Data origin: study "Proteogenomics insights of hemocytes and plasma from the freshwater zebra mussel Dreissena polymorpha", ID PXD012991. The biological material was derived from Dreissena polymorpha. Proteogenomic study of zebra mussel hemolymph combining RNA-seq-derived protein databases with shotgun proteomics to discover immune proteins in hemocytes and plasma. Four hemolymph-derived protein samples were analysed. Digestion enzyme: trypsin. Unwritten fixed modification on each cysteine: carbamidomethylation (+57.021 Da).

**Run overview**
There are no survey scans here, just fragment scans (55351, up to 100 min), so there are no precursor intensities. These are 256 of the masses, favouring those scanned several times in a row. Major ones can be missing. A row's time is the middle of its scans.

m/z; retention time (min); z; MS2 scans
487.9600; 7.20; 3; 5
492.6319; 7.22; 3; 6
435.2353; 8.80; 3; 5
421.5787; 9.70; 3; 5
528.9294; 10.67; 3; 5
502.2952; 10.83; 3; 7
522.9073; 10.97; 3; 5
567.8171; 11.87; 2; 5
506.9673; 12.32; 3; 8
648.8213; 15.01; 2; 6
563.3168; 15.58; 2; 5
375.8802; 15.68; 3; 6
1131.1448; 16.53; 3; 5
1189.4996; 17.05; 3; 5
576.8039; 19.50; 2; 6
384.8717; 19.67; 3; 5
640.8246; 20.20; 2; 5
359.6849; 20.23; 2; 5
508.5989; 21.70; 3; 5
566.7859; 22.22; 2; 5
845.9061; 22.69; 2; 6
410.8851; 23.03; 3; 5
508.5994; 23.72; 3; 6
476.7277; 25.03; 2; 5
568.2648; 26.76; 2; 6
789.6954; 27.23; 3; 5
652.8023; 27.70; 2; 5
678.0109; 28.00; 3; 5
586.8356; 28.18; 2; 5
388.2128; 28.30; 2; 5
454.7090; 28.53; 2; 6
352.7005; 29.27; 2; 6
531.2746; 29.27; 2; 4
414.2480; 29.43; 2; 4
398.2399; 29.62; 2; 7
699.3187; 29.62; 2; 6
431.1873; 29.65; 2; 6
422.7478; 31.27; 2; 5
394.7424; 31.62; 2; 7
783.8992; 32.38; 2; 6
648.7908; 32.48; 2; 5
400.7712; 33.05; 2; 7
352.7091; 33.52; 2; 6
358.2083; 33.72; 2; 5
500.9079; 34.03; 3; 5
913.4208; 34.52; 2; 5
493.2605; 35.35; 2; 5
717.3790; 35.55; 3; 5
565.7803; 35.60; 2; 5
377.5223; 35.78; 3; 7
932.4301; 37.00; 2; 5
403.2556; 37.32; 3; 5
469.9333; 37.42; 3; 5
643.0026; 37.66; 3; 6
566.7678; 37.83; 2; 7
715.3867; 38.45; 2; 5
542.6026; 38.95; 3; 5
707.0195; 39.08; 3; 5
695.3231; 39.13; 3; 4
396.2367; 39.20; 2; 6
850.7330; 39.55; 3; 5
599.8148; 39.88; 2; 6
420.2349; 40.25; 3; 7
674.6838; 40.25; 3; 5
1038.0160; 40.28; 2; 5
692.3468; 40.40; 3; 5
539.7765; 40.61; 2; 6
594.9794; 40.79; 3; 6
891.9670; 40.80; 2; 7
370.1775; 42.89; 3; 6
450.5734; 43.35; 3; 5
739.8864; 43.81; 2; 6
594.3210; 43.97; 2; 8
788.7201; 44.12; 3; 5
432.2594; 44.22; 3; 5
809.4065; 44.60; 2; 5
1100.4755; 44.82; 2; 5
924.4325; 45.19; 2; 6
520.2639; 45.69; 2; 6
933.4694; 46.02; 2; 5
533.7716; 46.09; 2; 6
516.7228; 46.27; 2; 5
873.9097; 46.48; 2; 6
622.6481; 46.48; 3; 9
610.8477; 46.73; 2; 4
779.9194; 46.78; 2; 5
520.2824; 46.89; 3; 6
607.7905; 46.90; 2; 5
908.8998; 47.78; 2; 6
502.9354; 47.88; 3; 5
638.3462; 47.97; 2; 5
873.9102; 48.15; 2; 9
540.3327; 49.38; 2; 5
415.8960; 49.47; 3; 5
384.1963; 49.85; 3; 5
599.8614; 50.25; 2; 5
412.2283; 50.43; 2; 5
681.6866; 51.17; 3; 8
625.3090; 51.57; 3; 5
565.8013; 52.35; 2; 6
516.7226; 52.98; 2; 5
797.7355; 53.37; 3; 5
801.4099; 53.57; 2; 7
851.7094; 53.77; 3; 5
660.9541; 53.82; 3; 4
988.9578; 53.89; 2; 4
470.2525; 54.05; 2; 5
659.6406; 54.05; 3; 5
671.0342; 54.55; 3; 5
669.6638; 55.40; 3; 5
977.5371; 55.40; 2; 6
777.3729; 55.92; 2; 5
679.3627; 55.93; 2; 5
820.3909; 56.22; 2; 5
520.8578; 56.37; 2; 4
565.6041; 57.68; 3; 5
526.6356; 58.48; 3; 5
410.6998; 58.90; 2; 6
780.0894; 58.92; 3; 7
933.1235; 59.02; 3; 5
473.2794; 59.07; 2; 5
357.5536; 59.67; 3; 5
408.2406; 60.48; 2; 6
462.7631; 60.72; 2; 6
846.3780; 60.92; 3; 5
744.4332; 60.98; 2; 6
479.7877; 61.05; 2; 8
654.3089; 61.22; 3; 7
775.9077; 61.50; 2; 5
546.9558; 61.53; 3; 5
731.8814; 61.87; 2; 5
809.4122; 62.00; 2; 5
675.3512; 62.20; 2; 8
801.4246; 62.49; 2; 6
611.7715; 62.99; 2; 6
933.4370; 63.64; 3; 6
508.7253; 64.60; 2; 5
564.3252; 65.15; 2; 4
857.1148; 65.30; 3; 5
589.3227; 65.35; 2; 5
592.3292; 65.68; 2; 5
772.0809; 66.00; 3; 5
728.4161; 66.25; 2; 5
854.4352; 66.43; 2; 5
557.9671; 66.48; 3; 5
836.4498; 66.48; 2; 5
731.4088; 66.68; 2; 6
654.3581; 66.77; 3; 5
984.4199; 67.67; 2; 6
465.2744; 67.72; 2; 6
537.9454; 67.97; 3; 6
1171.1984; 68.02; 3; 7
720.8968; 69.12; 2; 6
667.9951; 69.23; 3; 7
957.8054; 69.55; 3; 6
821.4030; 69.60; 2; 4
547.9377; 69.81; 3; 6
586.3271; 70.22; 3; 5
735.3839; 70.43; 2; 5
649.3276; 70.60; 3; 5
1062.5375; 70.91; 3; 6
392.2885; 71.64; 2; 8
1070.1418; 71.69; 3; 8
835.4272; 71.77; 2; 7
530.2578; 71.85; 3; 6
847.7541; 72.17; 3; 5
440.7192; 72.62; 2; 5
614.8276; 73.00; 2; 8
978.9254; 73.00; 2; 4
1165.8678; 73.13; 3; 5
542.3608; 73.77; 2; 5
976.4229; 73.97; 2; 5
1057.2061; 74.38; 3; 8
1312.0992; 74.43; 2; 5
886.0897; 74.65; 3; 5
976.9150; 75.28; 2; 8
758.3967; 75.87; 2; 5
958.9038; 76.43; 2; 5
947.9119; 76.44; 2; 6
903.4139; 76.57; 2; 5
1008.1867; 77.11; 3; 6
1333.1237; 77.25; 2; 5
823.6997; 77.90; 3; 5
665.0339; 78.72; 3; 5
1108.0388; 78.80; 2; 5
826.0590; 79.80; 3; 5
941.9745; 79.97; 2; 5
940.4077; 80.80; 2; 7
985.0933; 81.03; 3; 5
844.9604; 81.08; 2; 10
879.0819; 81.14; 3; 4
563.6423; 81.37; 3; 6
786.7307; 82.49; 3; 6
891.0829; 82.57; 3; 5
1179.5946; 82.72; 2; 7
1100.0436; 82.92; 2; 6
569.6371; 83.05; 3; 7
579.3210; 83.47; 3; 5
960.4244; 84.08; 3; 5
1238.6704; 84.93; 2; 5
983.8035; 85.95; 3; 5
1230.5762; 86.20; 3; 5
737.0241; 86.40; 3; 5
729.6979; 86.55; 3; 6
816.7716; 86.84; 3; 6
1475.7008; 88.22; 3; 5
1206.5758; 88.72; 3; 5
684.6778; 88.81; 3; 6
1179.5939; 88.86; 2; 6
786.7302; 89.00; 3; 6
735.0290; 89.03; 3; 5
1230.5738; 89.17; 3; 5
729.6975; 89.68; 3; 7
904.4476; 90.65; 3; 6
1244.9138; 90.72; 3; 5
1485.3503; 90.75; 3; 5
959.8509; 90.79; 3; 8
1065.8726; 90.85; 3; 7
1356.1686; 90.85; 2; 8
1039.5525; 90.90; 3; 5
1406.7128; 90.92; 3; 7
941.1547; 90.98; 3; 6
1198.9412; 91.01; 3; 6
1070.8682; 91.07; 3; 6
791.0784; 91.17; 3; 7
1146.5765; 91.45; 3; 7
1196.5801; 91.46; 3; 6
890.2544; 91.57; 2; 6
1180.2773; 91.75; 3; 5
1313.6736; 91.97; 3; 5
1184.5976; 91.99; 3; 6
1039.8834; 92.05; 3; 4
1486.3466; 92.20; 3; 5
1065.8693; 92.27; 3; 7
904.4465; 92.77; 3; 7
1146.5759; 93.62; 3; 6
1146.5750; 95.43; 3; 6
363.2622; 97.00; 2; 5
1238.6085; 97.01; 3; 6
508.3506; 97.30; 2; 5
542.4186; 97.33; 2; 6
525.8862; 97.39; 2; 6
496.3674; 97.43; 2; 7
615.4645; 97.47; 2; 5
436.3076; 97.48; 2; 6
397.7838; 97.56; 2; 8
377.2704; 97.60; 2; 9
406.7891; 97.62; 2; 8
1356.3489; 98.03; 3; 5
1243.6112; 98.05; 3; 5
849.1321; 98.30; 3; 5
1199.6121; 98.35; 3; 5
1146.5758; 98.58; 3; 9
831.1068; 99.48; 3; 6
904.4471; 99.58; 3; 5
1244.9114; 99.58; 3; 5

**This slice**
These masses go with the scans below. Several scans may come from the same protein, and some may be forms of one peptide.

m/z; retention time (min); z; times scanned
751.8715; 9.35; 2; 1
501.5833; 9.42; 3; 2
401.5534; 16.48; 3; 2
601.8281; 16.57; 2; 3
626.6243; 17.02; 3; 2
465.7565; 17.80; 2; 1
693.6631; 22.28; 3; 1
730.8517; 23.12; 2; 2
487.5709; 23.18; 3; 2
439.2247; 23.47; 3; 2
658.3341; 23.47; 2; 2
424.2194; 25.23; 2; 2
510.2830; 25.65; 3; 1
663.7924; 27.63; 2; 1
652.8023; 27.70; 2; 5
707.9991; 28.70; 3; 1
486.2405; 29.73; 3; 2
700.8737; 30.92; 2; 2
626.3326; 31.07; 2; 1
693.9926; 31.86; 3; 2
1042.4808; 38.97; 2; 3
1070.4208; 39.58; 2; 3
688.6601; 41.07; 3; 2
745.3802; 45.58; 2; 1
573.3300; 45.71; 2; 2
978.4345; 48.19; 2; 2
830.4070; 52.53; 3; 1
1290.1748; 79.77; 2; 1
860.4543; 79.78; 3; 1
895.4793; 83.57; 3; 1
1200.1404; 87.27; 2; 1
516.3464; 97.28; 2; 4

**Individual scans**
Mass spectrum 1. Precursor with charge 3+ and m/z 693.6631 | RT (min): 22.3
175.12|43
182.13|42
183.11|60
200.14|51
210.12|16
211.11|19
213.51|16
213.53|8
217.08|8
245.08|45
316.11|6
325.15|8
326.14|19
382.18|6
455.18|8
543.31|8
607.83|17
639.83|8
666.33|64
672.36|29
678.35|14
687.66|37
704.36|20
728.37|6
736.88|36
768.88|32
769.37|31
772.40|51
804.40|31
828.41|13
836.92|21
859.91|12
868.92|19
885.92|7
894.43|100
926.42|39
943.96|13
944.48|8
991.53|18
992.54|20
Fragment matches:
175.12	y1 +R
639.83	y10^2
704.36	y11^2 +E
768.88	y12^2 +E
804.40	y13^2 +A
868.92	y14^2 +E
926.42	y15^2 +D
607.83	y10-CH4SO^2
672.36	y11-CH4SO^2
736.88	y12-CH4SO^2
772.40	y13-CH4SO^2
836.92	y14-CH4SO^2
859.91	y14-H2O^2
894.43	y15-CH4SO^2
210.12	b2-H2O
211.11	b2-NH3
325.15	b3-H2O
326.14	b3-NH3
455.18	b4-NH3
200.14	a2
687.66	parent-H2O^3
316.11	DEA internal
Likeliest peptide: QVDEAEEEVTRM[Oxidation]NTQKR
Conf.: fairly high, 90%
Protein: Myosin motor domain-containing protein (DPMN_026642, A0A9D4RDQ0)

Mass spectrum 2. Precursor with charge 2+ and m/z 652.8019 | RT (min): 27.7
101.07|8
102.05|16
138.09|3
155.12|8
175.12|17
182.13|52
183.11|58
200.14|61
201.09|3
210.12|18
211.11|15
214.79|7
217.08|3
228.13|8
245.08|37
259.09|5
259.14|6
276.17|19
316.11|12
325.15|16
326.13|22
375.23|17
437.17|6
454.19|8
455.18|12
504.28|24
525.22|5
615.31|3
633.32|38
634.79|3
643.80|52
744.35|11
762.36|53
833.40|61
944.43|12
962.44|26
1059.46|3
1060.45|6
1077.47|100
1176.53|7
Fragment matches:
175.12	y1 +R
276.17	y2 +T
375.23	y3 +V
504.28	y4 +E
633.32	y5 +E
762.36	y6 +E
833.40	y7 +A
962.44	y8 +E
1077.47	y9 +D
1176.53	y10 +V
228.13	b2 +QV
259.14	y2-NH3
615.31	y5-H2O
744.35	y6-H2O
944.43	y8-H2O
1059.46	y9-H2O
1060.45	y9-NH3
210.12	b2-H2O
211.11	b2-NH3
325.15	b3-H2O
326.13	b3-NH3
454.19	b4-H2O
455.18	b4-NH3
525.22	b5-H2O
101.07	a1
200.14	a2
643.80	parent-H2O^2
201.09	EA internal
217.08	DE-CO internal
245.08	DE internal
259.09	EE internal
316.11	DEA internal
102.05	immonium E
Likeliest peptide: QVDEAEEEVTR
Conf.: high, 99%
Protein: Myosin motor domain-containing protein (DPMN_026642, A0A9D4RDQ0)

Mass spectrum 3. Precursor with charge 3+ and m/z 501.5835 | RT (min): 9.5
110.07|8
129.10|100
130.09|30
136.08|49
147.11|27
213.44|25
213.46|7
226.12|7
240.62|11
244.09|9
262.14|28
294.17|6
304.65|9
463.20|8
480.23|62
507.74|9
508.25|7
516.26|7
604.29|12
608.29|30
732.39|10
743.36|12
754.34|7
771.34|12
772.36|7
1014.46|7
Fragment matches:
147.11	y1 +K
262.14	y2 +D
604.29	y5 +DQV
732.39	y6 +K
294.17	b2 +RH
480.23	b4 +AD
240.62	b4^2
608.29	b5 +Q
304.65	b5^2
771.34	b6 +Y
1014.46	b8 +KD
507.74	b8^2
129.10	y1-H2O
130.09	y1-NH3
463.20	b4-NH3
754.34	b6-NH3
743.36	a6
244.09	DQ internal
110.07	immonium H
136.08	immonium Y
Likeliest peptide: RHADQYKDQVDK
Conf.: high, 99%
Protein: Myosin motor domain-containing protein (DPMN_026642, A0A9D4RDQ0)

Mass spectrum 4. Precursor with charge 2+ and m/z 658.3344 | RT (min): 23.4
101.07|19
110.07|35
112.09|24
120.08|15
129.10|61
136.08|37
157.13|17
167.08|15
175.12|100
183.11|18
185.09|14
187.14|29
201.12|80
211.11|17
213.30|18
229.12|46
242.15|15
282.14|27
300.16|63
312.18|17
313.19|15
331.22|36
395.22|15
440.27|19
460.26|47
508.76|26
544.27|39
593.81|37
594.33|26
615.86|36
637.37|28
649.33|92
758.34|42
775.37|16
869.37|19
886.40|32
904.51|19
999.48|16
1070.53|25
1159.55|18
Fragment matches:
175.12	y1 +R
331.22	y2 +R
460.26	y3 +E
775.37	y6 +AED
508.76	y8^2 +LQ
544.27	y9^2 +A
593.81	y10^2 +V
229.12	b2 +EV
300.16	b3 +A
758.34	y6-NH3
886.40	y7-NH3
999.48	y8-NH3
1070.53	y9-NH3
211.11	b2-H2O
282.14	b3-H2O
594.33	b6-H2O
201.12	a2
649.33	parent-H2O^2
242.15	LQ internal
313.19	ALQ internal
101.07	immonium Q
112.09	immonium R-NH3
Likeliest peptide: EVALQAEDERR
Conf.: high, 99%
Protein: Myosin motor domain-containing protein (DPMN_026642, A0A9D4RDQ0)

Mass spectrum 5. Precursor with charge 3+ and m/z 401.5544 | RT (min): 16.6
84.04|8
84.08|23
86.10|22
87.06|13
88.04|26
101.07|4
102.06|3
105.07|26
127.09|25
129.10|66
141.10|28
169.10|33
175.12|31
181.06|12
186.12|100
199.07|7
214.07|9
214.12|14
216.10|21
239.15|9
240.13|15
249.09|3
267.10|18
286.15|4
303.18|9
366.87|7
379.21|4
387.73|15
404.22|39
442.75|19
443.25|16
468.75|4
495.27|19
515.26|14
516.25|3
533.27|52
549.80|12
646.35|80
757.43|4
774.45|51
Fragment matches:
175.12	y1 +R
303.18	y2 +Q
404.22	y3 +T
533.27	y4 +E
646.35	y5 +L
774.45	y6 +K
387.73	y6^2
495.27	y8^2 +SQ
214.12	b2 +NV
286.15	y2-NH3
515.26	y4-H2O
516.25	y4-NH3
379.21	y6-NH3^2
442.75	y7-H2O^2
443.25	y7-NH3^2
87.06	a1
186.12	a2
216.10	SQ internal
84.04	immonium E-H2O
84.08	immonium K-NH3
86.10	immonium L/I
101.07	immonium Q
102.06	immonium E
Likeliest peptide: NVSQKLETQR
Conf.: high, 99%
Protein: Myosin motor domain-containing protein (DPMN_026642, A0A9D4RDQ0)

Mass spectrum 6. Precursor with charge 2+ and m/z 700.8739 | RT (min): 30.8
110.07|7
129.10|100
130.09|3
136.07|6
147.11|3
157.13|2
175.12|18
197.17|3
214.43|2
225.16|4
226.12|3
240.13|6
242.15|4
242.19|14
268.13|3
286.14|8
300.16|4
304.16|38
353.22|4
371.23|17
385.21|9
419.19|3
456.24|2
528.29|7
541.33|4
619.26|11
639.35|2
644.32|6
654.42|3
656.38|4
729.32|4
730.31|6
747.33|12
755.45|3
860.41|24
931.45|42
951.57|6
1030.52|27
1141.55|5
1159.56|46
Fragment matches:
175.12	y1 +R
304.16	y2 +E
419.19	y3 +D
619.26	y5 +AE
747.33	y6 +Q
860.41	y7 +L
931.45	y8 +A
1030.52	y9 +V
1159.56	y10 +E
644.32	y11^2 +K
242.19	b2 +LK
371.23	b3 +E
541.33	b5 +VA
654.42	b6 +L
729.32	y6-H2O
730.31	y6-NH3
1141.55	y10-H2O
225.16	b2-NH3
353.22	b3-H2O
242.15	LQ internal
300.16	EVA internal
Likeliest peptide: LKEVALQAEDER
Conf.: high, 99%
Protein: Myosin motor domain-containing protein (DPMN_026642, A0A9D4RDQ0)

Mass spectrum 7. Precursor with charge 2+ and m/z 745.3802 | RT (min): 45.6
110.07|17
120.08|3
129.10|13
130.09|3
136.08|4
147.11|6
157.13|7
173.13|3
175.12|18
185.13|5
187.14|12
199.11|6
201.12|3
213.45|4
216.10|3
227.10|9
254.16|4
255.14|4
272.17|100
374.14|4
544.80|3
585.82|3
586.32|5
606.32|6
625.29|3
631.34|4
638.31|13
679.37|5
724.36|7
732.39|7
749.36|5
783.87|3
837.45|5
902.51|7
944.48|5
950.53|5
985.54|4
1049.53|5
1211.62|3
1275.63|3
Fragment matches:
147.11	y1 +K
631.34	y5
732.39	y6 +T
902.51	y8 +GL
1049.53	y9 +M[Oxidation]
1275.63	y11 +PE
638.31	y11^2
129.10	y1-H2O
130.09	y1-NH3
985.54	y9-CH4SO
1211.62	y11-CH4SO
606.32	y11-CH4SO^2
187.14	a2
Likeliest peptide: TLPEM[Oxidation]GLTQDQIK
Conf.: high, 99%
Protein: Pyruvate carboxylase (DPMN_097245, A0A9D4LCL5)
Another precursor seems to contribute: LASESHVIIHTVSISQAADPR (3+), giving y1 175.12, b2 185.13, y2 272.17, b6 625.29, b7 724.36, b8 837.45, y9 944.48, b9 950.53

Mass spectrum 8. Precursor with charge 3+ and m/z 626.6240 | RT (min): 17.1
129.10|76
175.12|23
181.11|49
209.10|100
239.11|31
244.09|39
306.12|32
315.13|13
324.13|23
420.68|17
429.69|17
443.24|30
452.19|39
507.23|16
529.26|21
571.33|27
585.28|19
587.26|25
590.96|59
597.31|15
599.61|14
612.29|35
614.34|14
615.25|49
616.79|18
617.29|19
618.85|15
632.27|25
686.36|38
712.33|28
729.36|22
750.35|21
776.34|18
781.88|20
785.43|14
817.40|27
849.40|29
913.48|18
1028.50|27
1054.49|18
Fragment matches:
175.12	y1 +R
507.23	y4 +M[Oxidation]NA
209.10	b2 +HA
324.13	b3 +D
452.19	b4 +Q
615.25	b5 +Y
429.69	b7^2 +KD
443.24	y4-CH4SO
614.34	y5-CH4SO
729.36	y6-CH4SO
776.34	y6-NH3
306.12	b3-H2O
420.68	b7-H2O^2
181.11	a2
587.26	a5
315.13	ADQ internal
Likeliest peptide: HADQYKDQVDK[Carbamyl]M[Oxidation]NAR
Conf.: low, 45%
Could also be: HADQYK[Carbamyl]DQVDKM[Oxidation]NAR, very low, 30%; other, very low, 25%
Protein: Myosin motor domain-containing protein (DPMN_026642, A0A9D4RDQ0), if the peptide is right

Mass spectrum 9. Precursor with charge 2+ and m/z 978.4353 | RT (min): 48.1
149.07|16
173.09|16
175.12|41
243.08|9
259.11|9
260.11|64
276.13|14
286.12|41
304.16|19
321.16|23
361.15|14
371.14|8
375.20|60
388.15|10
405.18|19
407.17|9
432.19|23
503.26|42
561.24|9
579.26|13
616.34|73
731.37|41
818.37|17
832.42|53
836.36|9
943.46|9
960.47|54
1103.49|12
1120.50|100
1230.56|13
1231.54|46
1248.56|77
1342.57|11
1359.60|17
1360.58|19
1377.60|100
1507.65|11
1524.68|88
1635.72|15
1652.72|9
Fragment matches:
175.12	y1 +R
304.16	y2 +E
375.20	y3 +A
503.26	y4 +Q
616.34	y5 +L
731.37	y6 +D
832.42	y7 +T
960.47	y8 +Q
1120.50	y9 +C
1248.56	y10 +Q
1377.60	y11 +E
1524.68	y12 +F
173.09	b2 +AT
432.19	b4 +MQ
579.26	b5 +F
836.36	b7 +EQ
1230.56	y10-H2O
1231.54	y10-NH3
1359.60	y11-H2O
1360.58	y11-NH3
1507.65	y12-NH3
286.12	b3-H2O
561.24	b5-H2O
276.13	a3
260.11	MQ internal
361.15	TMQ internal
405.18	QFE internal
407.17	MQF internal
Likeliest peptide: ATMQFEQCQTDLQAER
Conf.: high, 99%
Protein: Myosin motor domain-containing protein (DPMN_026642, A0A9D4RDQ0)

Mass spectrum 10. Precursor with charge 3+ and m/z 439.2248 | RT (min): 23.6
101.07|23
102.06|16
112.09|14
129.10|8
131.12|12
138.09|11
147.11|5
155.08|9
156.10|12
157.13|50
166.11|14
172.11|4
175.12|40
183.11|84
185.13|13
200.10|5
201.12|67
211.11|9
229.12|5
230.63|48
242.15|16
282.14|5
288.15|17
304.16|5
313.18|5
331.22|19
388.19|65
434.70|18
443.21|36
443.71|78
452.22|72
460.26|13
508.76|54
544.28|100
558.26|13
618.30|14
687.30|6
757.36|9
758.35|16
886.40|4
The same neutral mass as scan 4, at another charge and at about the same time. Shared peaks include that scan's b2, y1, y2, y3, y8^2 and y9^2.
Fragment matches:
175.12	y1 +R
331.22	y2 +R
166.11	y2^2
460.26	y3 +E
230.63	y3^2
288.15	y4^2 +D
388.19	y6^2 +AE
452.22	y7^2 +Q
508.76	y8^2 +L
544.28	y9^2 +A
229.12	b2 +EV
558.26	y4-NH3
687.30	y5-NH3
757.36	y6-H2O
758.35	y6-NH3
886.40	y7-NH3
443.21	y7-H2O^2
443.71	y7-NH3^2
211.11	b2-H2O
282.14	b3-H2O
102.06	a1
201.12	a2
157.13	AL-CO internal
172.11	QA-CO internal
185.13	AL internal
200.10	QA internal
242.15	LQ internal
313.18	ALQ internal
101.07	immonium Q
112.09	immonium R-NH3
Likeliest peptide: EVALQAEDERR
Conf.: high, 99%
Protein: Myosin motor domain-containing protein (DPMN_026642, A0A9D4RDQ0)

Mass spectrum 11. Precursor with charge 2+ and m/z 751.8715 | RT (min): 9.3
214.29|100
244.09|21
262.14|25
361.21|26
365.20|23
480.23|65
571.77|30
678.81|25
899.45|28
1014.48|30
The same neutral mass as scan 3, in a different charge state and at about the same time. Shared peaks include that scan's b4, b8 and y2.
Fragment matches:
262.14	y2 +DK
361.21	y3 +V
365.20	b3 +RHA
480.23	b4 +D
899.45	b7 +QYK
1014.48	b8 +D
571.77	b9^2 +Q
678.81	b11^2 +VD
244.09	DQ internal
Likeliest peptide: RHADQYKDQVDK
Conf.: high, 99%
Protein: Myosin motor domain-containing protein (DPMN_026642, A0A9D4RDQ0)

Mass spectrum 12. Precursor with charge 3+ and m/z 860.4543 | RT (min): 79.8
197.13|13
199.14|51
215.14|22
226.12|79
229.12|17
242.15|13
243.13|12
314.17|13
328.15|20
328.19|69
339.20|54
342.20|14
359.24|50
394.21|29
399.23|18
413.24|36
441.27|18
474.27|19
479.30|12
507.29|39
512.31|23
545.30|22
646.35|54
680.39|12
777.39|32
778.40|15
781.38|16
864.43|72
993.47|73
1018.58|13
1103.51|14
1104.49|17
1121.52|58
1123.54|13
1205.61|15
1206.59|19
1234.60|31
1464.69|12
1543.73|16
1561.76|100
Fragment matches:
359.24	y3 +AIR
474.27	y4 +D
545.30	y5 +A
646.35	y6 +T
777.39	y7 +M
864.43	y8 +S
993.47	y9 +E
1121.52	y10 +Q
1234.60	y11 +I
1464.69	y13 +TE
1561.76	y14 +P
781.38	y14^2
199.14	b2 +VV
328.19	b3 +E
441.27	b4 +I
512.31	b5 +A
680.39	b7 +PA
1018.58	b10 +PQL
1103.51	y10-H2O
1104.49	y10-NH3
1543.73	y14-H2O
215.14	EI-CO internal
226.12	PQ internal
229.12	VE internal
242.15	QL internal
243.13	EI internal
314.17	EIA internal
328.15	PTE internal
339.20	PQL internal
342.20	VEI internal
394.21	PAPQ internal
413.24	VEIA internal
507.29	PAPQL internal
Likeliest peptide: VVEIAPAPQLPTEIQESMTADAIR
Conf.: high, 99%
Protein: Pyruvate carboxylase (DPMN_097245, A0A9D4LCL5)

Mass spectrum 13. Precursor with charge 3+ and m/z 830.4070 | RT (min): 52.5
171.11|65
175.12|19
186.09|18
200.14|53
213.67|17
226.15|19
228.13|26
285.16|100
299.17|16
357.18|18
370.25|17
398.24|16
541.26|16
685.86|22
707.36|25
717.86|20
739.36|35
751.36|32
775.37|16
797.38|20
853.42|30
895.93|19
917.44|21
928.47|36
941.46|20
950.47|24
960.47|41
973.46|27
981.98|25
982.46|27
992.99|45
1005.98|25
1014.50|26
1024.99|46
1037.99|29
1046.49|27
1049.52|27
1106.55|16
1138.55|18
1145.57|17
Fragment matches:
175.12	y1 +R
739.36	y11^2
853.42	y13^2 +LD
917.44	y14^2 +Q
981.98	y15^2 +E
1046.49	y16^2 +E
797.38	y19^3 +ANL
171.11	b2 +VA
285.16	b3 +N
398.24	b4 +L
707.36	y11-CH4SO^2
973.46	y15-NH3^2
1037.99	y16-NH3^2
370.25	a4
299.17	ANL internal
357.18	NLE internal
Likeliest peptide: VANLEEQLDLETK[Carbamyl]ERNNM[Oxidation]QR
Conf.: very low, 25%
Could also be: other, medium, 75%
Protein: Myosin motor domain-containing protein (DPMN_026642, A0A9D4RDQ0), if the peptide is right

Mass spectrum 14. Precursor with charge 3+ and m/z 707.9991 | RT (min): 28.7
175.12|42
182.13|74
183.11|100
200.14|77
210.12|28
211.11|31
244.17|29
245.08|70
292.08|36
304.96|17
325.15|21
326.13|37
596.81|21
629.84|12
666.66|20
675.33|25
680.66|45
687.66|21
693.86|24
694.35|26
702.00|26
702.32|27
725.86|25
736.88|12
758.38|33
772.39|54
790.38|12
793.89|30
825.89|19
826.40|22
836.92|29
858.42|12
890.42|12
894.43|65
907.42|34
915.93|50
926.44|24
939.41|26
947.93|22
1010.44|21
Fragment matches:
175.12	y1 +R
596.81	y9^2
725.86	y11^2 +EE
790.38	y12^2 +E
825.89	y13^2 +A
890.42	y14^2 +E
947.93	y15^2 +D
693.86	y11-CH4SO^2
758.38	y12-CH4SO^2
793.89	y13-CH4SO^2
858.42	y14-CH4SO^2
915.93	y15-CH4SO^2
939.41	y15-NH3^2
210.12	b2-H2O
211.11	b2-NH3
325.15	b3-H2O
326.13	b3-NH3
200.14	a2
702.00	parent-H2O^3
702.32	parent-NH3^3
826.40	y13^2+i
Likeliest peptide: QVDEAEEEVTRM[Oxidation]NTQK[Carbamyl]R
Conf.: very low, 35%
Could also be: other, medium, 65%
Protein: Myosin motor domain-containing protein (DPMN_026642, A0A9D4RDQ0), if the peptide is right

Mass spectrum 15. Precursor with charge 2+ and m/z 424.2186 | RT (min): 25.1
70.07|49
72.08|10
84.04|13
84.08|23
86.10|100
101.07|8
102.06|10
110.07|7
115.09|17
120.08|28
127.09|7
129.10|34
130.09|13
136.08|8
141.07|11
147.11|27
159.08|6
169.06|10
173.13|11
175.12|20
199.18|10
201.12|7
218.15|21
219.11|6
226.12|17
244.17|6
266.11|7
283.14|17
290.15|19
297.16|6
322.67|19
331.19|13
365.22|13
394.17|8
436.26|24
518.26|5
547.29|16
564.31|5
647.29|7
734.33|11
Fragment matches:
147.11	y1 +K
218.15	y2 +A
365.22	y3 +F
436.26	y4 +A
564.31	y5 +Q
331.19	y6^2 +P
129.10	y1-H2O
130.09	y1-NH3
201.12	y2-NH3
547.29	y5-NH3
322.67	y6-NH3^2
169.06	b2-H2O
266.11	b3-H2O
394.17	b4-H2O
102.06	a1
159.08	a2
219.11	AF internal
226.12	PQ internal
283.14	GPQ internal
297.16	PQA internal
70.07	immonium P
84.04	immonium E-H2O
84.08	immonium K-NH3
101.07	immonium Q
120.08	immonium F
Likeliest peptide: EGPQAFAK
Conf.: high, 99%
Protein: Pyruvate carboxylase (DPMN_097245, A0A9D4LCL5)

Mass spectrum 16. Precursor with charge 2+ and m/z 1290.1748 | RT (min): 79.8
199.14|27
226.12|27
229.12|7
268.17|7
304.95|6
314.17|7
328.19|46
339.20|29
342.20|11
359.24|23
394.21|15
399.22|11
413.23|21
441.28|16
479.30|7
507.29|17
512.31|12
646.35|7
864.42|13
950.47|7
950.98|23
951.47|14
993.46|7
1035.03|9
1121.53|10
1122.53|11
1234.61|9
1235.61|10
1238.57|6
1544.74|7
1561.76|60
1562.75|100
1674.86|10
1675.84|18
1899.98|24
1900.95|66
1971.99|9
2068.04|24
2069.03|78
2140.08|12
Same neutral mass as scan 12, at another charge and at about the same time. Shared peaks include that scan's b5, y3, y6, y8, y9, y10, y11 and y14.
Fragment matches:
359.24	y3 +AIR
646.35	y6 +TAD
864.42	y8 +SM
993.46	y9 +E
1121.53	y10 +Q
1234.61	y11 +I
1561.76	y14 +PTE
1674.86	y15 +L
950.47	y17^2 +PQ
2068.04	y19 +PA
199.14	b2 +VV
328.19	b3 +E
441.28	b4 +I
512.31	b5 +A
1544.74	y14-NH3
314.17	EIA internal
339.20	PQL internal
342.20	VEI internal
394.21	PAPQ internal
507.29	PAPQL internal
1122.53	y10+i
1235.61	y11+i
1562.75	y14+i
Likeliest peptide: VVEIAPAPQLPTEIQESMTADAIR
Conf.: high, 99%
Protein: Pyruvate carboxylase (DPMN_097245, A0A9D4LCL5)

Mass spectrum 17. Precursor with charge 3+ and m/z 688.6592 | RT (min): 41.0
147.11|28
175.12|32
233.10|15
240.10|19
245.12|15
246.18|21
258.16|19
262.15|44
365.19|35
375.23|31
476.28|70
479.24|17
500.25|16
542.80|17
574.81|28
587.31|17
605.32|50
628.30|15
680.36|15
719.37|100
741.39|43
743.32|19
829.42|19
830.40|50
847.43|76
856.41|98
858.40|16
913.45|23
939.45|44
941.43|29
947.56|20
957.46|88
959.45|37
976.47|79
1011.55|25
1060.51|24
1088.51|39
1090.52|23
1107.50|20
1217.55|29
Fragment matches:
175.12	y1 +R
262.15	y2 +S
375.23	y3 +L
476.28	y4 +T
605.32	y5 +E
719.37	y6 +N
847.43	y7 +Q
976.47	y8 +E
1107.50	y9 +M
741.39	b6
856.41	b7 +D
957.46	b8 +T
479.24	b8^2
1088.51	b9 +M
1217.55	b10 +E
245.12	y2-NH3
587.31	y5-H2O
829.42	y7-H2O
830.40	y7-NH3
939.45	b8-H2O
1060.51	a9
233.10	TM internal
500.25	RDLD internal
Likeliest peptide: IQRDLDDTMEQNETLSR
Conf.: high, 99%
Protein: Myosin motor domain-containing protein (DPMN_026642, A0A9D4RDQ0)

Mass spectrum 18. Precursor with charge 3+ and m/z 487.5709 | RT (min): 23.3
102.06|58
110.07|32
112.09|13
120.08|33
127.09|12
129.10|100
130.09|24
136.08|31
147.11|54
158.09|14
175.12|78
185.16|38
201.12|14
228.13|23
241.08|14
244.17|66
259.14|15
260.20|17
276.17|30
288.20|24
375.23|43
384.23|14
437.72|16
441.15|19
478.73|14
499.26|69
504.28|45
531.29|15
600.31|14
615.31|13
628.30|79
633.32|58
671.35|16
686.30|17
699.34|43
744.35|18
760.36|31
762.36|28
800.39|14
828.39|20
Compared with scan 2, this peptide measures about 156.10 Da heavier. Recurring here: that scan's y1, y2, y3, y4, y5 and y6. Shifted by that mass: that scan's b2 to 384.23 (b3 here).
Fragment matches:
175.12	y1 +R
276.17	y2 +T
375.23	y3 +V
504.28	y4 +E
633.32	y5 +E
762.36	y6 +E
384.23	b3 +RQV
499.26	b4 +D
628.30	b5 +E
699.34	b6 +A
828.39	b7 +E
158.09	y1-NH3
259.14	y2-NH3
615.31	y5-H2O
744.35	y6-H2O
600.31	a5
671.35	a6
800.39	a7
201.12	VT internal
228.13	QV internal
102.06	immonium E
112.09	immonium R-NH3
Likeliest peptide: RQVDEAEEEVTR
Conf.: high, 99%
Protein: Myosin motor domain-containing protein (DPMN_026642, A0A9D4RDQ0)

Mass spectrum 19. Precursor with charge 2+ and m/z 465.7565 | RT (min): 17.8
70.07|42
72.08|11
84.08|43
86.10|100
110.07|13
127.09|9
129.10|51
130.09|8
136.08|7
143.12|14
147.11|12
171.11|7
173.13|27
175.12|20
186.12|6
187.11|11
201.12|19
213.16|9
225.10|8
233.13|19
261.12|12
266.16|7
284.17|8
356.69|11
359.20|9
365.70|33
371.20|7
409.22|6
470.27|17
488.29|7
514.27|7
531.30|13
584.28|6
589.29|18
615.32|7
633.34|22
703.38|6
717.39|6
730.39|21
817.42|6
Fragment matches:
147.11	y1 +K
284.17	y2 +H
371.20	y3 +S
470.27	y4 +V
633.34	y5 +Y
730.39	y6 +P
365.70	y6^2
817.42	y7 +S
409.22	y7^2
201.12	b2 +IS
129.10	y1-H2O
130.09	y1-NH3
266.16	y2-H2O
615.32	y5-H2O
356.69	y6-H2O^2
173.13	a2
187.11	VS internal
225.10	SH internal
233.13	PY-CO internal
261.12	PY internal
584.28	PYVSH internal
70.07	immonium P
72.08	immonium V
84.08	immonium K-NH3
86.10	immonium L/I
110.07	immonium H
136.08	immonium Y
Likeliest peptide: ISPYVSHK
Conf.: high, 99%
Protein: Pyruvate carboxylase (DPMN_097245, A0A9D4LCL5)

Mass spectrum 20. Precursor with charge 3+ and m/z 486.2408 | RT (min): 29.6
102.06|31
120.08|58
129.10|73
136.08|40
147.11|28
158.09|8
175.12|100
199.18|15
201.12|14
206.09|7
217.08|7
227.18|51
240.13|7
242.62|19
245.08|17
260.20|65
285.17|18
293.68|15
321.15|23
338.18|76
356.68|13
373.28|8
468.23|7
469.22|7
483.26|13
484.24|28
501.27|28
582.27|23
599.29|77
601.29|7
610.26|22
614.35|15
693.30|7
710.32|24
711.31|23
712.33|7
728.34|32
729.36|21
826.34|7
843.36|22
Fragment matches:
175.12	y1 +R
338.18	y2 +Y
599.29	y4 +NF
728.34	y5 +E
843.36	y6 +D
129.10	b2^2 +KK
501.27	b4 +ED
614.35	b5 +L
158.09	y1-NH3
321.15	y2-NH3
468.23	y3-NH3
582.27	y4-NH3
710.32	y5-H2O
711.31	y5-NH3
826.34	y6-NH3
483.26	b4-H2O
484.24	b4-NH3
242.62	b4-NH3^2
356.68	b6-NH3^2
217.08	ED-CO internal
245.08	ED internal
102.06	immonium E
120.08	immonium F
136.08	immonium Y
Likeliest peptide: KKEDLDENFYR
Conf.: high, 99%
Protein: Pyruvate carboxylase (DPMN_097245, A0A9D4LCL5)

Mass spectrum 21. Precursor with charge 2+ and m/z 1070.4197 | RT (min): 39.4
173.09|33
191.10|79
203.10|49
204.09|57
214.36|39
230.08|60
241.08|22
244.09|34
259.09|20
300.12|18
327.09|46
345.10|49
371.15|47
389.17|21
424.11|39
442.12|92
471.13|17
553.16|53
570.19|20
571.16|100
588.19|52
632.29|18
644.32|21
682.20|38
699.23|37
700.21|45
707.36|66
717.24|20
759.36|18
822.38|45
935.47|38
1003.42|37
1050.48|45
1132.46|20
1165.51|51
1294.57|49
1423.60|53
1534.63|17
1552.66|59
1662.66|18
Fragment matches:
191.10	y2 +TA
707.36	y7
822.38	y8 +D
935.47	y9 +L
1050.48	y10 +D
1165.51	y11 +D
1294.57	y12 +E
1423.60	y13 +E
1552.66	y14 +E
230.08	b3 +GGD
345.10	b4 +D
588.19	b6 +NE
717.24	b7 +E
1662.66	b15
173.09	y2-H2O
389.17	y4-H2O
1534.63	y14-H2O
327.09	b4-H2O
442.12	b5-NH3
570.19	b6-H2O
571.16	b6-NH3
699.23	b7-H2O
700.21	b7-NH3
203.10	TT internal
241.08	EE-H2O internal
244.09	NE internal
259.09	EE internal
Likeliest peptide: GGDDNEEEEDDLDKTADTTA
Conf.: high, 99%
Protein: Myosin motor domain-containing protein (DPMN_026642, A0A9D4RDQ0)

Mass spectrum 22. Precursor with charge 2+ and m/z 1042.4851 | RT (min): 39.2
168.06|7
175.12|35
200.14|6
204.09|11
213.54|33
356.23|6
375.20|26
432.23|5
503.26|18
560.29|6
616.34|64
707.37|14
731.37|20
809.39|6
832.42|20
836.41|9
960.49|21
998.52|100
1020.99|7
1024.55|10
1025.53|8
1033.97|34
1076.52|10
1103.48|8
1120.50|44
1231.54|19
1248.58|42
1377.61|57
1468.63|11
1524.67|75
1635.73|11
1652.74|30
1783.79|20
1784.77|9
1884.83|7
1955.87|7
Relative to scan 9, the neutral mass is about 128.10 Da heavier. The peaks in common include that scan's y5, y6, y7, y8, y9, y10, y11 and y12. Moved by the same mass: that scan's b4 to 560.29 (b5 here), b5 to 707.37 (b6 here).
Fragment matches:
175.12	y1 +R
375.20	y3 +AE
503.26	y4 +Q
616.34	y5 +L
731.37	y6 +D
832.42	y7 +T
960.49	y8 +Q
1120.50	y9 +C
1248.58	y10 +Q
1377.61	y11 +E
1524.67	y12 +F
1652.74	y13 +Q
1783.79	y14 +M
1884.83	y15 +T
1955.87	y16 +A
200.14	b2 +KA
432.23	b4 +TM
560.29	b5 +Q
707.37	b6 +F
836.41	b7 +E
1468.63	b12
1103.48	y9-NH3
1231.54	y10-NH3
1635.73	y13-NH3
1033.97	parent-NH3^2
Likeliest peptide: KATMQFEQCQTDLQAER
Conf.: high, 99%
Protein: Myosin motor domain-containing protein (DPMN_026642, A0A9D4RDQ0)

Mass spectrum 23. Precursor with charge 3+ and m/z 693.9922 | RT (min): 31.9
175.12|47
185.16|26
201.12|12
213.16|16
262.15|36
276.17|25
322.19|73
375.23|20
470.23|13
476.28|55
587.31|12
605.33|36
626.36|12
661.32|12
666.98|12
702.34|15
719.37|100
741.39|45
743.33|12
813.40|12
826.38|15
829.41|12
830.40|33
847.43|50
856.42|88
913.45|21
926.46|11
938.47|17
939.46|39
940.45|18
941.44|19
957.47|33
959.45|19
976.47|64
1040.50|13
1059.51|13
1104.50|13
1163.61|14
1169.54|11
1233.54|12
Against scan 17, the neutral mass is about 16.00 Da heavier. Shared peaks include that scan's y1, y2, y3, y4, y5, y6, y7 and y8. Moved by the same mass: that scan's b9 to 1104.50, b10 to 1233.54.
Fragment matches:
175.12	y1 +R
262.15	y2 +S
375.23	y3 +L
476.28	y4 +T
605.33	y5 +E
719.37	y6 +N
847.43	y7 +Q
976.47	y8 +E
626.36	b5
741.39	b6 +D
856.42	b7 +D
957.47	b8 +T
1104.50	b9 +M[Oxidation]
1233.54	b10 +E
587.31	y5-H2O
702.34	y6-NH3
829.41	y7-H2O
830.40	y7-NH3
959.45	y8-NH3
1059.51	y9-CH4SO
470.23	b8-H2O^2
1040.50	b9-CH4SO
1169.54	b10-CH4SO
201.12	LS internal
Likeliest peptide: IQRDLDDTM[Oxidation]EQNETLSR
Conf.: high, 99%
Protein: Myosin motor domain-containing protein (DPMN_026642, A0A9D4RDQ0)

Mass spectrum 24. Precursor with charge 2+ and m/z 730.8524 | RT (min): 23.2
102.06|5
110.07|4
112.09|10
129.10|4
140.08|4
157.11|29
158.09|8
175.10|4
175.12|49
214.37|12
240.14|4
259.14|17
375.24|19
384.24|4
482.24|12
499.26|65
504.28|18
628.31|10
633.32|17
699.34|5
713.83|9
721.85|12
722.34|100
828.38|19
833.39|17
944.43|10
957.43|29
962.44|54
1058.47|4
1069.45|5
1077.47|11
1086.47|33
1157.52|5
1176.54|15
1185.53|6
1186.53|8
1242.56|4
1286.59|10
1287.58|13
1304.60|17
Same neutral mass as scan 18, at another charge and at about the same time. Shared peaks include scan 18's b4, b5, b6, b7, y1, y3, y4 and y5.
Fragment matches:
175.12	y1 +R
375.24	y3 +VT
504.28	y4 +E
633.32	y5 +E
833.39	y7 +AE
962.44	y8 +E
1077.47	y9 +D
1176.54	y10 +V
1304.60	y11 +Q
384.24	b3 +RQV
499.26	b4 +D
628.31	b5 +E
699.34	b6 +A
828.38	b7 +E
957.43	b8 +E
1086.47	b9 +E
1185.53	b10 +V
1286.59	b11 +T
157.11	y1-H2O
158.09	y1-NH3
259.14	y2-NH3
944.43	y8-H2O
1287.58	y11-NH3
482.24	b4-NH3
1069.45	b9-NH3
1058.47	a9
721.85	parent-H2O^2
722.34	parent-NH3^2
102.06	immonium E
112.09	immonium R-NH3
1186.53	b10+i
Likeliest peptide: RQVDEAEEEVTR
Conf.: high, 99%
Protein: Myosin motor domain-containing protein (DPMN_026642, A0A9D4RDQ0)

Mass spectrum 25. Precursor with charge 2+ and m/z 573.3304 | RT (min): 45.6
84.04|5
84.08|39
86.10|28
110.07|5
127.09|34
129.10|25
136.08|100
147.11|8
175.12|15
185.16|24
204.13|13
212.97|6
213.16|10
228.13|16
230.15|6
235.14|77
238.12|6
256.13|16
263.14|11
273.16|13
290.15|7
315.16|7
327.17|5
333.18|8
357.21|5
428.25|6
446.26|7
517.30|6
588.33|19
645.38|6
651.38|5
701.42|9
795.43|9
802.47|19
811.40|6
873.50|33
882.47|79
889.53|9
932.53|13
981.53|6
Fragment matches:
147.11	y1 +K
204.13	y2 +G
333.18	y3 +E
446.26	y4 +L
517.30	y5 +A
588.33	y6 +A
701.42	y7 +I
802.47	y8 +T
873.50	y9 +A
273.16	b2 +TK[Carbamyl]
129.10	y1-H2O
315.16	y3-H2O
428.25	y4-H2O
256.13	b2-NH3
327.17	b3-NH3
981.53	b10-H2O
357.21	ATIA internal
84.04	immonium E-H2O
84.08	immonium K-NH3
86.10	immonium L/I
Likeliest peptide: TK[Carbamyl]ATIAALEGK
Conf.: fairly high, 90%
Protein: Myosin motor domain-containing protein (DPMN_026642, A0A9D4RDQ0)

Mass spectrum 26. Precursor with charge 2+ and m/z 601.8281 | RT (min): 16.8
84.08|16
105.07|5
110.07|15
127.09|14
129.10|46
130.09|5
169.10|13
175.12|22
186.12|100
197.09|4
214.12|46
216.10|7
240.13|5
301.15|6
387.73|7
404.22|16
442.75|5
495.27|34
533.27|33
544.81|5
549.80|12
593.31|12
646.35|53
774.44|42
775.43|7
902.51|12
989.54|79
Same neutral mass as scan 5, at another charge and at about the same time. Recurring here: scan 5's b2, y1, y3, y4, y5, y6, y6^2 and y8^2.
Fragment matches:
175.12	y1 +R
404.22	y3 +TQ
533.27	y4 +E
646.35	y5 +L
774.44	y6 +K
387.73	y6^2
902.51	y7 +Q
989.54	y8 +S
495.27	y8^2
544.81	y9^2 +V
214.12	b2 +NV
301.15	b3 +S
442.75	y7-H2O^2
197.09	b2-NH3
186.12	a2
593.31	parent-NH3^2
216.10	SQ internal
84.08	immonium K-NH3
Likeliest peptide: NVSQKLETQR
Conf.: high, 99%
Protein: Myosin motor domain-containing protein (DPMN_026642, A0A9D4RDQ0)

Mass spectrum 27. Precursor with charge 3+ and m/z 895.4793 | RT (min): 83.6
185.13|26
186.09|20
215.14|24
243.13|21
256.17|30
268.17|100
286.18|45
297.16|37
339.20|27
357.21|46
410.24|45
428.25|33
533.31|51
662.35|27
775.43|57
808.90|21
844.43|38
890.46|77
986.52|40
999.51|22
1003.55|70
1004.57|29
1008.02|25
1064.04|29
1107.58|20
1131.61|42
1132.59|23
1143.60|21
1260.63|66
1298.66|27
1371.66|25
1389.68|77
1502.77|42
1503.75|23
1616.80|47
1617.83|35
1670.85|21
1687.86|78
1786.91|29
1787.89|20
Fragment matches:
533.31	y4
662.35	y5 +E
775.43	y6 +L
890.46	y7 +D
1003.55	y8 +L
1131.61	y9 +Q
1260.63	y10 +E
1389.68	y11 +E
1502.77	y12 +L
1616.80	y13 +N
808.90	y13^2
1687.86	y14 +A
844.43	y14^2
1786.91	y15 +V
1008.02	y17^2 +GK[Carbamyl]
286.18	b3 +ATI
357.21	b4 +A
428.25	b5 +A
986.52	y8-NH3
1371.66	y11-H2O
999.51	y17-NH3^2
1064.04	y18-NH3^2
1298.66	y23-NH3^2
268.17	b3-H2O
339.20	b4-H2O
410.24	b5-H2O
185.13	IA internal
186.09	AN internal
215.14	TI internal
243.13	LE internal
256.17	IAA internal
Likeliest peptide: ATIAALEGK[Carbamyl]VANLEEQLDLETKER
Conf.: fairly high, 90%
Protein: Myosin motor domain-containing protein (DPMN_026642, A0A9D4RDQ0)

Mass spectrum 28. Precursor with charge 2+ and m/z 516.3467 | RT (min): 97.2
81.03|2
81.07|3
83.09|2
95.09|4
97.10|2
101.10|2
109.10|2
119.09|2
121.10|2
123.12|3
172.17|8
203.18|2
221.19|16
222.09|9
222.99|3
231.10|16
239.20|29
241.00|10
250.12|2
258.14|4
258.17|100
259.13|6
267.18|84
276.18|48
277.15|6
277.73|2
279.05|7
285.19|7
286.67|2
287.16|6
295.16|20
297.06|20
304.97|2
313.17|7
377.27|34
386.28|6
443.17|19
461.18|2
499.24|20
Fragment matches: -
Likeliest peptide: none found

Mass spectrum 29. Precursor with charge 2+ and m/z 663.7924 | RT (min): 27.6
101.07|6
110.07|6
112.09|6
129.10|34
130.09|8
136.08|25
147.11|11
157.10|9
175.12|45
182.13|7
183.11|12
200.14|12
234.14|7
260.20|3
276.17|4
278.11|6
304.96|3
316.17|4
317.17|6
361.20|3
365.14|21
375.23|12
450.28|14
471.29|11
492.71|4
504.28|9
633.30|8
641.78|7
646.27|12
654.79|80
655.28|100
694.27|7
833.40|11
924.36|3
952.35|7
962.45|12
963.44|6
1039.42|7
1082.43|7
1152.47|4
Compared with scan 2, the neutral mass is about 21.98 Da heavier. Recurring here: scan 2's y1, y2, y3, y4, y7 and y8.
Fragment matches:
175.12	y1 +R
276.17	y2 +T
375.23	y3 +V
504.28	y4 +E
833.40	y7 +AEE
962.45	y8 +E
365.14	b3 +QVD[Cation:Na]
694.27	b6 +EAE
952.35	b8 +EE
1152.47	b10 +VT
1082.43	y9-NH3
101.07	a1
200.14	a2
924.36	a8
654.79	parent-H2O^2
655.28	parent-NH3^2
112.09	immonium R-NH3
Likeliest peptide: QVDEAEEEVTR and a sodium ion in place of a proton (+21.982 Da), position not fixed by the fragments
Conf.: fairly high, 90%
Protein: Myosin motor domain-containing protein (DPMN_026642, A0A9D4RDQ0)

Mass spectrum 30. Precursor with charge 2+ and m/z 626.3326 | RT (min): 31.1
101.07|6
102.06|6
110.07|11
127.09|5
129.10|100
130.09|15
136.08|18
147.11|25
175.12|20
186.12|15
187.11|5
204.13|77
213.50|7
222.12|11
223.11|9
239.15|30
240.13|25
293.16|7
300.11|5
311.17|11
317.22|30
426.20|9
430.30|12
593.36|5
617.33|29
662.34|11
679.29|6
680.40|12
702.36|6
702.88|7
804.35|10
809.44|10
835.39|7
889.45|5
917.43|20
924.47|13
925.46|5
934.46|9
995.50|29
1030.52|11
Fragment matches:
147.11	y1 +K
204.13	y2 +G
317.22	y3 +I
430.30	y4 +L
593.36	y5 +Y
680.40	y6 +S
809.44	y7 +E
924.47	y8 +D
995.50	y9 +A
129.10	y1-H2O
130.09	y1-NH3
186.12	y2-H2O
187.11	y2-NH3
239.15	b2-H2O
240.13	b2-NH3
311.17	b3-NH3
426.20	b4-NH3
804.35	b7-H2O
917.43	b8-H2O
1030.52	b9-H2O
101.07	a1
617.33	parent-H2O^2
102.06	immonium E
136.08	immonium Y
Likeliest peptide: QKADESYLIGK
Conf.: high, 99%
Protein: Pyruvate carboxylase (DPMN_097245, A0A9D4LCL5)

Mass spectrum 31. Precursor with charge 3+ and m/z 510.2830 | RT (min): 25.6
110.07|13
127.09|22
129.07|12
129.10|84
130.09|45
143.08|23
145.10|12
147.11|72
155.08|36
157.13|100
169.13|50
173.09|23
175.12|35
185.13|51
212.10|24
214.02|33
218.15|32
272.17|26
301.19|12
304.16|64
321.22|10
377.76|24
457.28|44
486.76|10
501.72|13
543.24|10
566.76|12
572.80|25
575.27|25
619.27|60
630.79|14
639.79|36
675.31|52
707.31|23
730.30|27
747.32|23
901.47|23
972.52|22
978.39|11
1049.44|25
Relative to scan 6, this peptide measures about 128.09 Da heavier. Shared peaks include scan 6's y1, y2, y5 and y6.
Fragment matches:
175.12	y1 +R
304.16	y2 +E
619.27	y5 +AED
747.32	y6 +Q
730.30	y6-NH3
Likeliest peptide: KLKEVALQAEDER
Conf.: fairly high, 90%
Protein: Myosin motor domain-containing protein (DPMN_026642, A0A9D4RDQ0)

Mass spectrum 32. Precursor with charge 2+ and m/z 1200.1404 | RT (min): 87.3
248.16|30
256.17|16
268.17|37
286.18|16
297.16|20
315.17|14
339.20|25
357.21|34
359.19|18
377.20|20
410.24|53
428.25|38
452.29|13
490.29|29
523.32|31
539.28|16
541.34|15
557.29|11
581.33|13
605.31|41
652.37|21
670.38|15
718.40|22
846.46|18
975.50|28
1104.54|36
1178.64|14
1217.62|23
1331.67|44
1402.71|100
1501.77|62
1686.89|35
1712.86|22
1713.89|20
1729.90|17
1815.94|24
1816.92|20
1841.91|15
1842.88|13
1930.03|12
Compared with scan 27, this peptide measures about 285.15 Da lighter. Shared peaks include that scan's b3, b4 and b5. Shifted by that mass: that scan's y4 to 248.16 (y2 here), y5 to 377.20 (y3 here), y6 to 490.29 (y4 here), y7 to 605.31 (y5 here), y8 to 718.40 (y6 here).
Fragment matches:
248.16	y2 +TK
377.20	y3 +E
490.29	y4 +L
605.31	y5 +D
718.40	y6 +L
846.46	y7 +Q
975.50	y8 +E
1104.54	y9 +E
1217.62	y10 +L
1331.67	y11 +N
1402.71	y12 +A
1501.77	y13 +V
1729.90	y15 +GK[Carbamyl]
286.18	b3 +ATI
357.21	b4 +A
428.25	b5 +A
541.34	b6 +L
670.38	b7 +E
359.19	y3-H2O
1712.86	y15-NH3
1841.91	y16-NH3
268.17	b3-H2O
339.20	b4-H2O
410.24	b5-H2O
523.32	b6-H2O
652.37	b7-H2O
256.17	IAA internal
Likeliest peptide: ATIAALEGK[Carbamyl]VANLEEQLDLETK
Conf.: fairly high, 90%
Protein: Myosin motor domain-containing protein (DPMN_026642, A0A9D4RDQ0)

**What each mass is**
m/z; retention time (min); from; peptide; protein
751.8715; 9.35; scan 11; RHADQYKDQVDK; Myosin motor domain-containing protein (A0A9D4RDQ0)
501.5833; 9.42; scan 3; RHADQYKDQVDK; Myosin motor domain-containing protein (A0A9D4RDQ0)
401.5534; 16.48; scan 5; NVSQKLETQR; Myosin motor domain-containing protein (A0A9D4RDQ0)
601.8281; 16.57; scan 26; NVSQKLETQR; Myosin motor domain-containing protein (A0A9D4RDQ0)
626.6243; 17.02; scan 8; HADQYKDQVDK[Carbamyl]M[Oxidation]NAR (only a guess); Myosin motor domain-containing protein (A0A9D4RDQ0), if the peptide is right
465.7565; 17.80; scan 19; ISPYVSHK; Pyruvate carboxylase (A0A9D4LCL5)
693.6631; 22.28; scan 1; QVDEAEEEVTRM[Oxidation]NTQKR; Myosin motor domain-containing protein (A0A9D4RDQ0)
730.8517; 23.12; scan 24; RQVDEAEEEVTR; Myosin motor domain-containing protein (A0A9D4RDQ0)
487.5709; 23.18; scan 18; RQVDEAEEEVTR; Myosin motor domain-containing protein (A0A9D4RDQ0)
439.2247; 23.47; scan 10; EVALQAEDERR; Myosin motor domain-containing protein (A0A9D4RDQ0)
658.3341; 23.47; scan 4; EVALQAEDERR; Myosin motor domain-containing protein (A0A9D4RDQ0)
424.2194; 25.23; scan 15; EGPQAFAK; Pyruvate carboxylase (A0A9D4LCL5)
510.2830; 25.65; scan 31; KLKEVALQAEDER; Myosin motor domain-containing protein (A0A9D4RDQ0)
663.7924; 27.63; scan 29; QVDEAEEEVTR and a sodium ion in place of a proton (+21.982 Da), position not fixed by the fragments; Myosin motor domain-containing protein (A0A9D4RDQ0)
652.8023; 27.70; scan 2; QVDEAEEEVTR; Myosin motor domain-containing protein (A0A9D4RDQ0)
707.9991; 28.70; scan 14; QVDEAEEEVTRM[Oxidation]NTQK[Carbamyl]R (only a guess); Myosin motor domain-containing protein (A0A9D4RDQ0), if the peptide is right
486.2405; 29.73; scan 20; KKEDLDENFYR; Pyruvate carboxylase (A0A9D4LCL5)
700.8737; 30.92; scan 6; LKEVALQAEDER; Myosin motor domain-containing protein (A0A9D4RDQ0)
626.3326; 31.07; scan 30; QKADESYLIGK; Pyruvate carboxylase (A0A9D4LCL5)
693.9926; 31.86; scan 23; IQRDLDDTM[Oxidation]EQNETLSR; Myosin motor domain-containing protein (A0A9D4RDQ0)
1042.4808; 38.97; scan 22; KATMQFEQCQTDLQAER; Myosin motor domain-containing protein (A0A9D4RDQ0)
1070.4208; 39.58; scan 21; GGDDNEEEEDDLDKTADTTA; Myosin motor domain-containing protein (A0A9D4RDQ0)
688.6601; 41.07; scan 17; IQRDLDDTMEQNETLSR; Myosin motor domain-containing protein (A0A9D4RDQ0)
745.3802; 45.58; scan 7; TLPEM[Oxidation]GLTQDQIK; Pyruvate carboxylase (A0A9D4LCL5)
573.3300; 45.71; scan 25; TK[Carbamyl]ATIAALEGK; Myosin motor domain-containing protein (A0A9D4RDQ0)
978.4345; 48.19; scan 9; ATMQFEQCQTDLQAER; Myosin motor domain-containing protein (A0A9D4RDQ0)
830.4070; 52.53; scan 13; VANLEEQLDLETK[Carbamyl]ERNNM[Oxidation]QR (only a guess); Myosin motor domain-containing protein (A0A9D4RDQ0), if the peptide is right
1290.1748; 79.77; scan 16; VVEIAPAPQLPTEIQESMTADAIR; Pyruvate carboxylase (A0A9D4LCL5)
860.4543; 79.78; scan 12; VVEIAPAPQLPTEIQESMTADAIR; Pyruvate carboxylase (A0A9D4LCL5)
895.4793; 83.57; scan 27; ATIAALEGK[Carbamyl]VANLEEQLDLETKER; Myosin motor domain-containing protein (A0A9D4RDQ0)
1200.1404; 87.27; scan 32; ATIAALEGK[Carbamyl]VANLEEQLDLETK; Myosin motor domain-containing protein (A0A9D4RDQ0)
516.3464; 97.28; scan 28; unlabelled; -

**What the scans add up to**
- Scans 1, 2, 3, 4, 5, 6, 9, 10, 11, 17, 18, 21, 22, 23, 24, 25, 26, 27, 29, 31 and 32: 15 peptides of Myosin motor domain-containing protein (DPMN_026642, A0A9D4RDQ0). These scans cover residues 1654-1680, 1705-1730, 1743-1767, 1777-1794, 1796-1812 and 1837-1856 of its 1856 residues. Scans 8, 13 and 14 may belong here too.
- Scans 7, 12, 15, 16, 19, 20 and 30: 6 peptides of Pyruvate carboxylase (DPMN_097245, A0A9D4LCL5). These scans cover residues 97-107, 228-238, 293-316, 375-387, 568-575 and 610-617 of its 761 residues.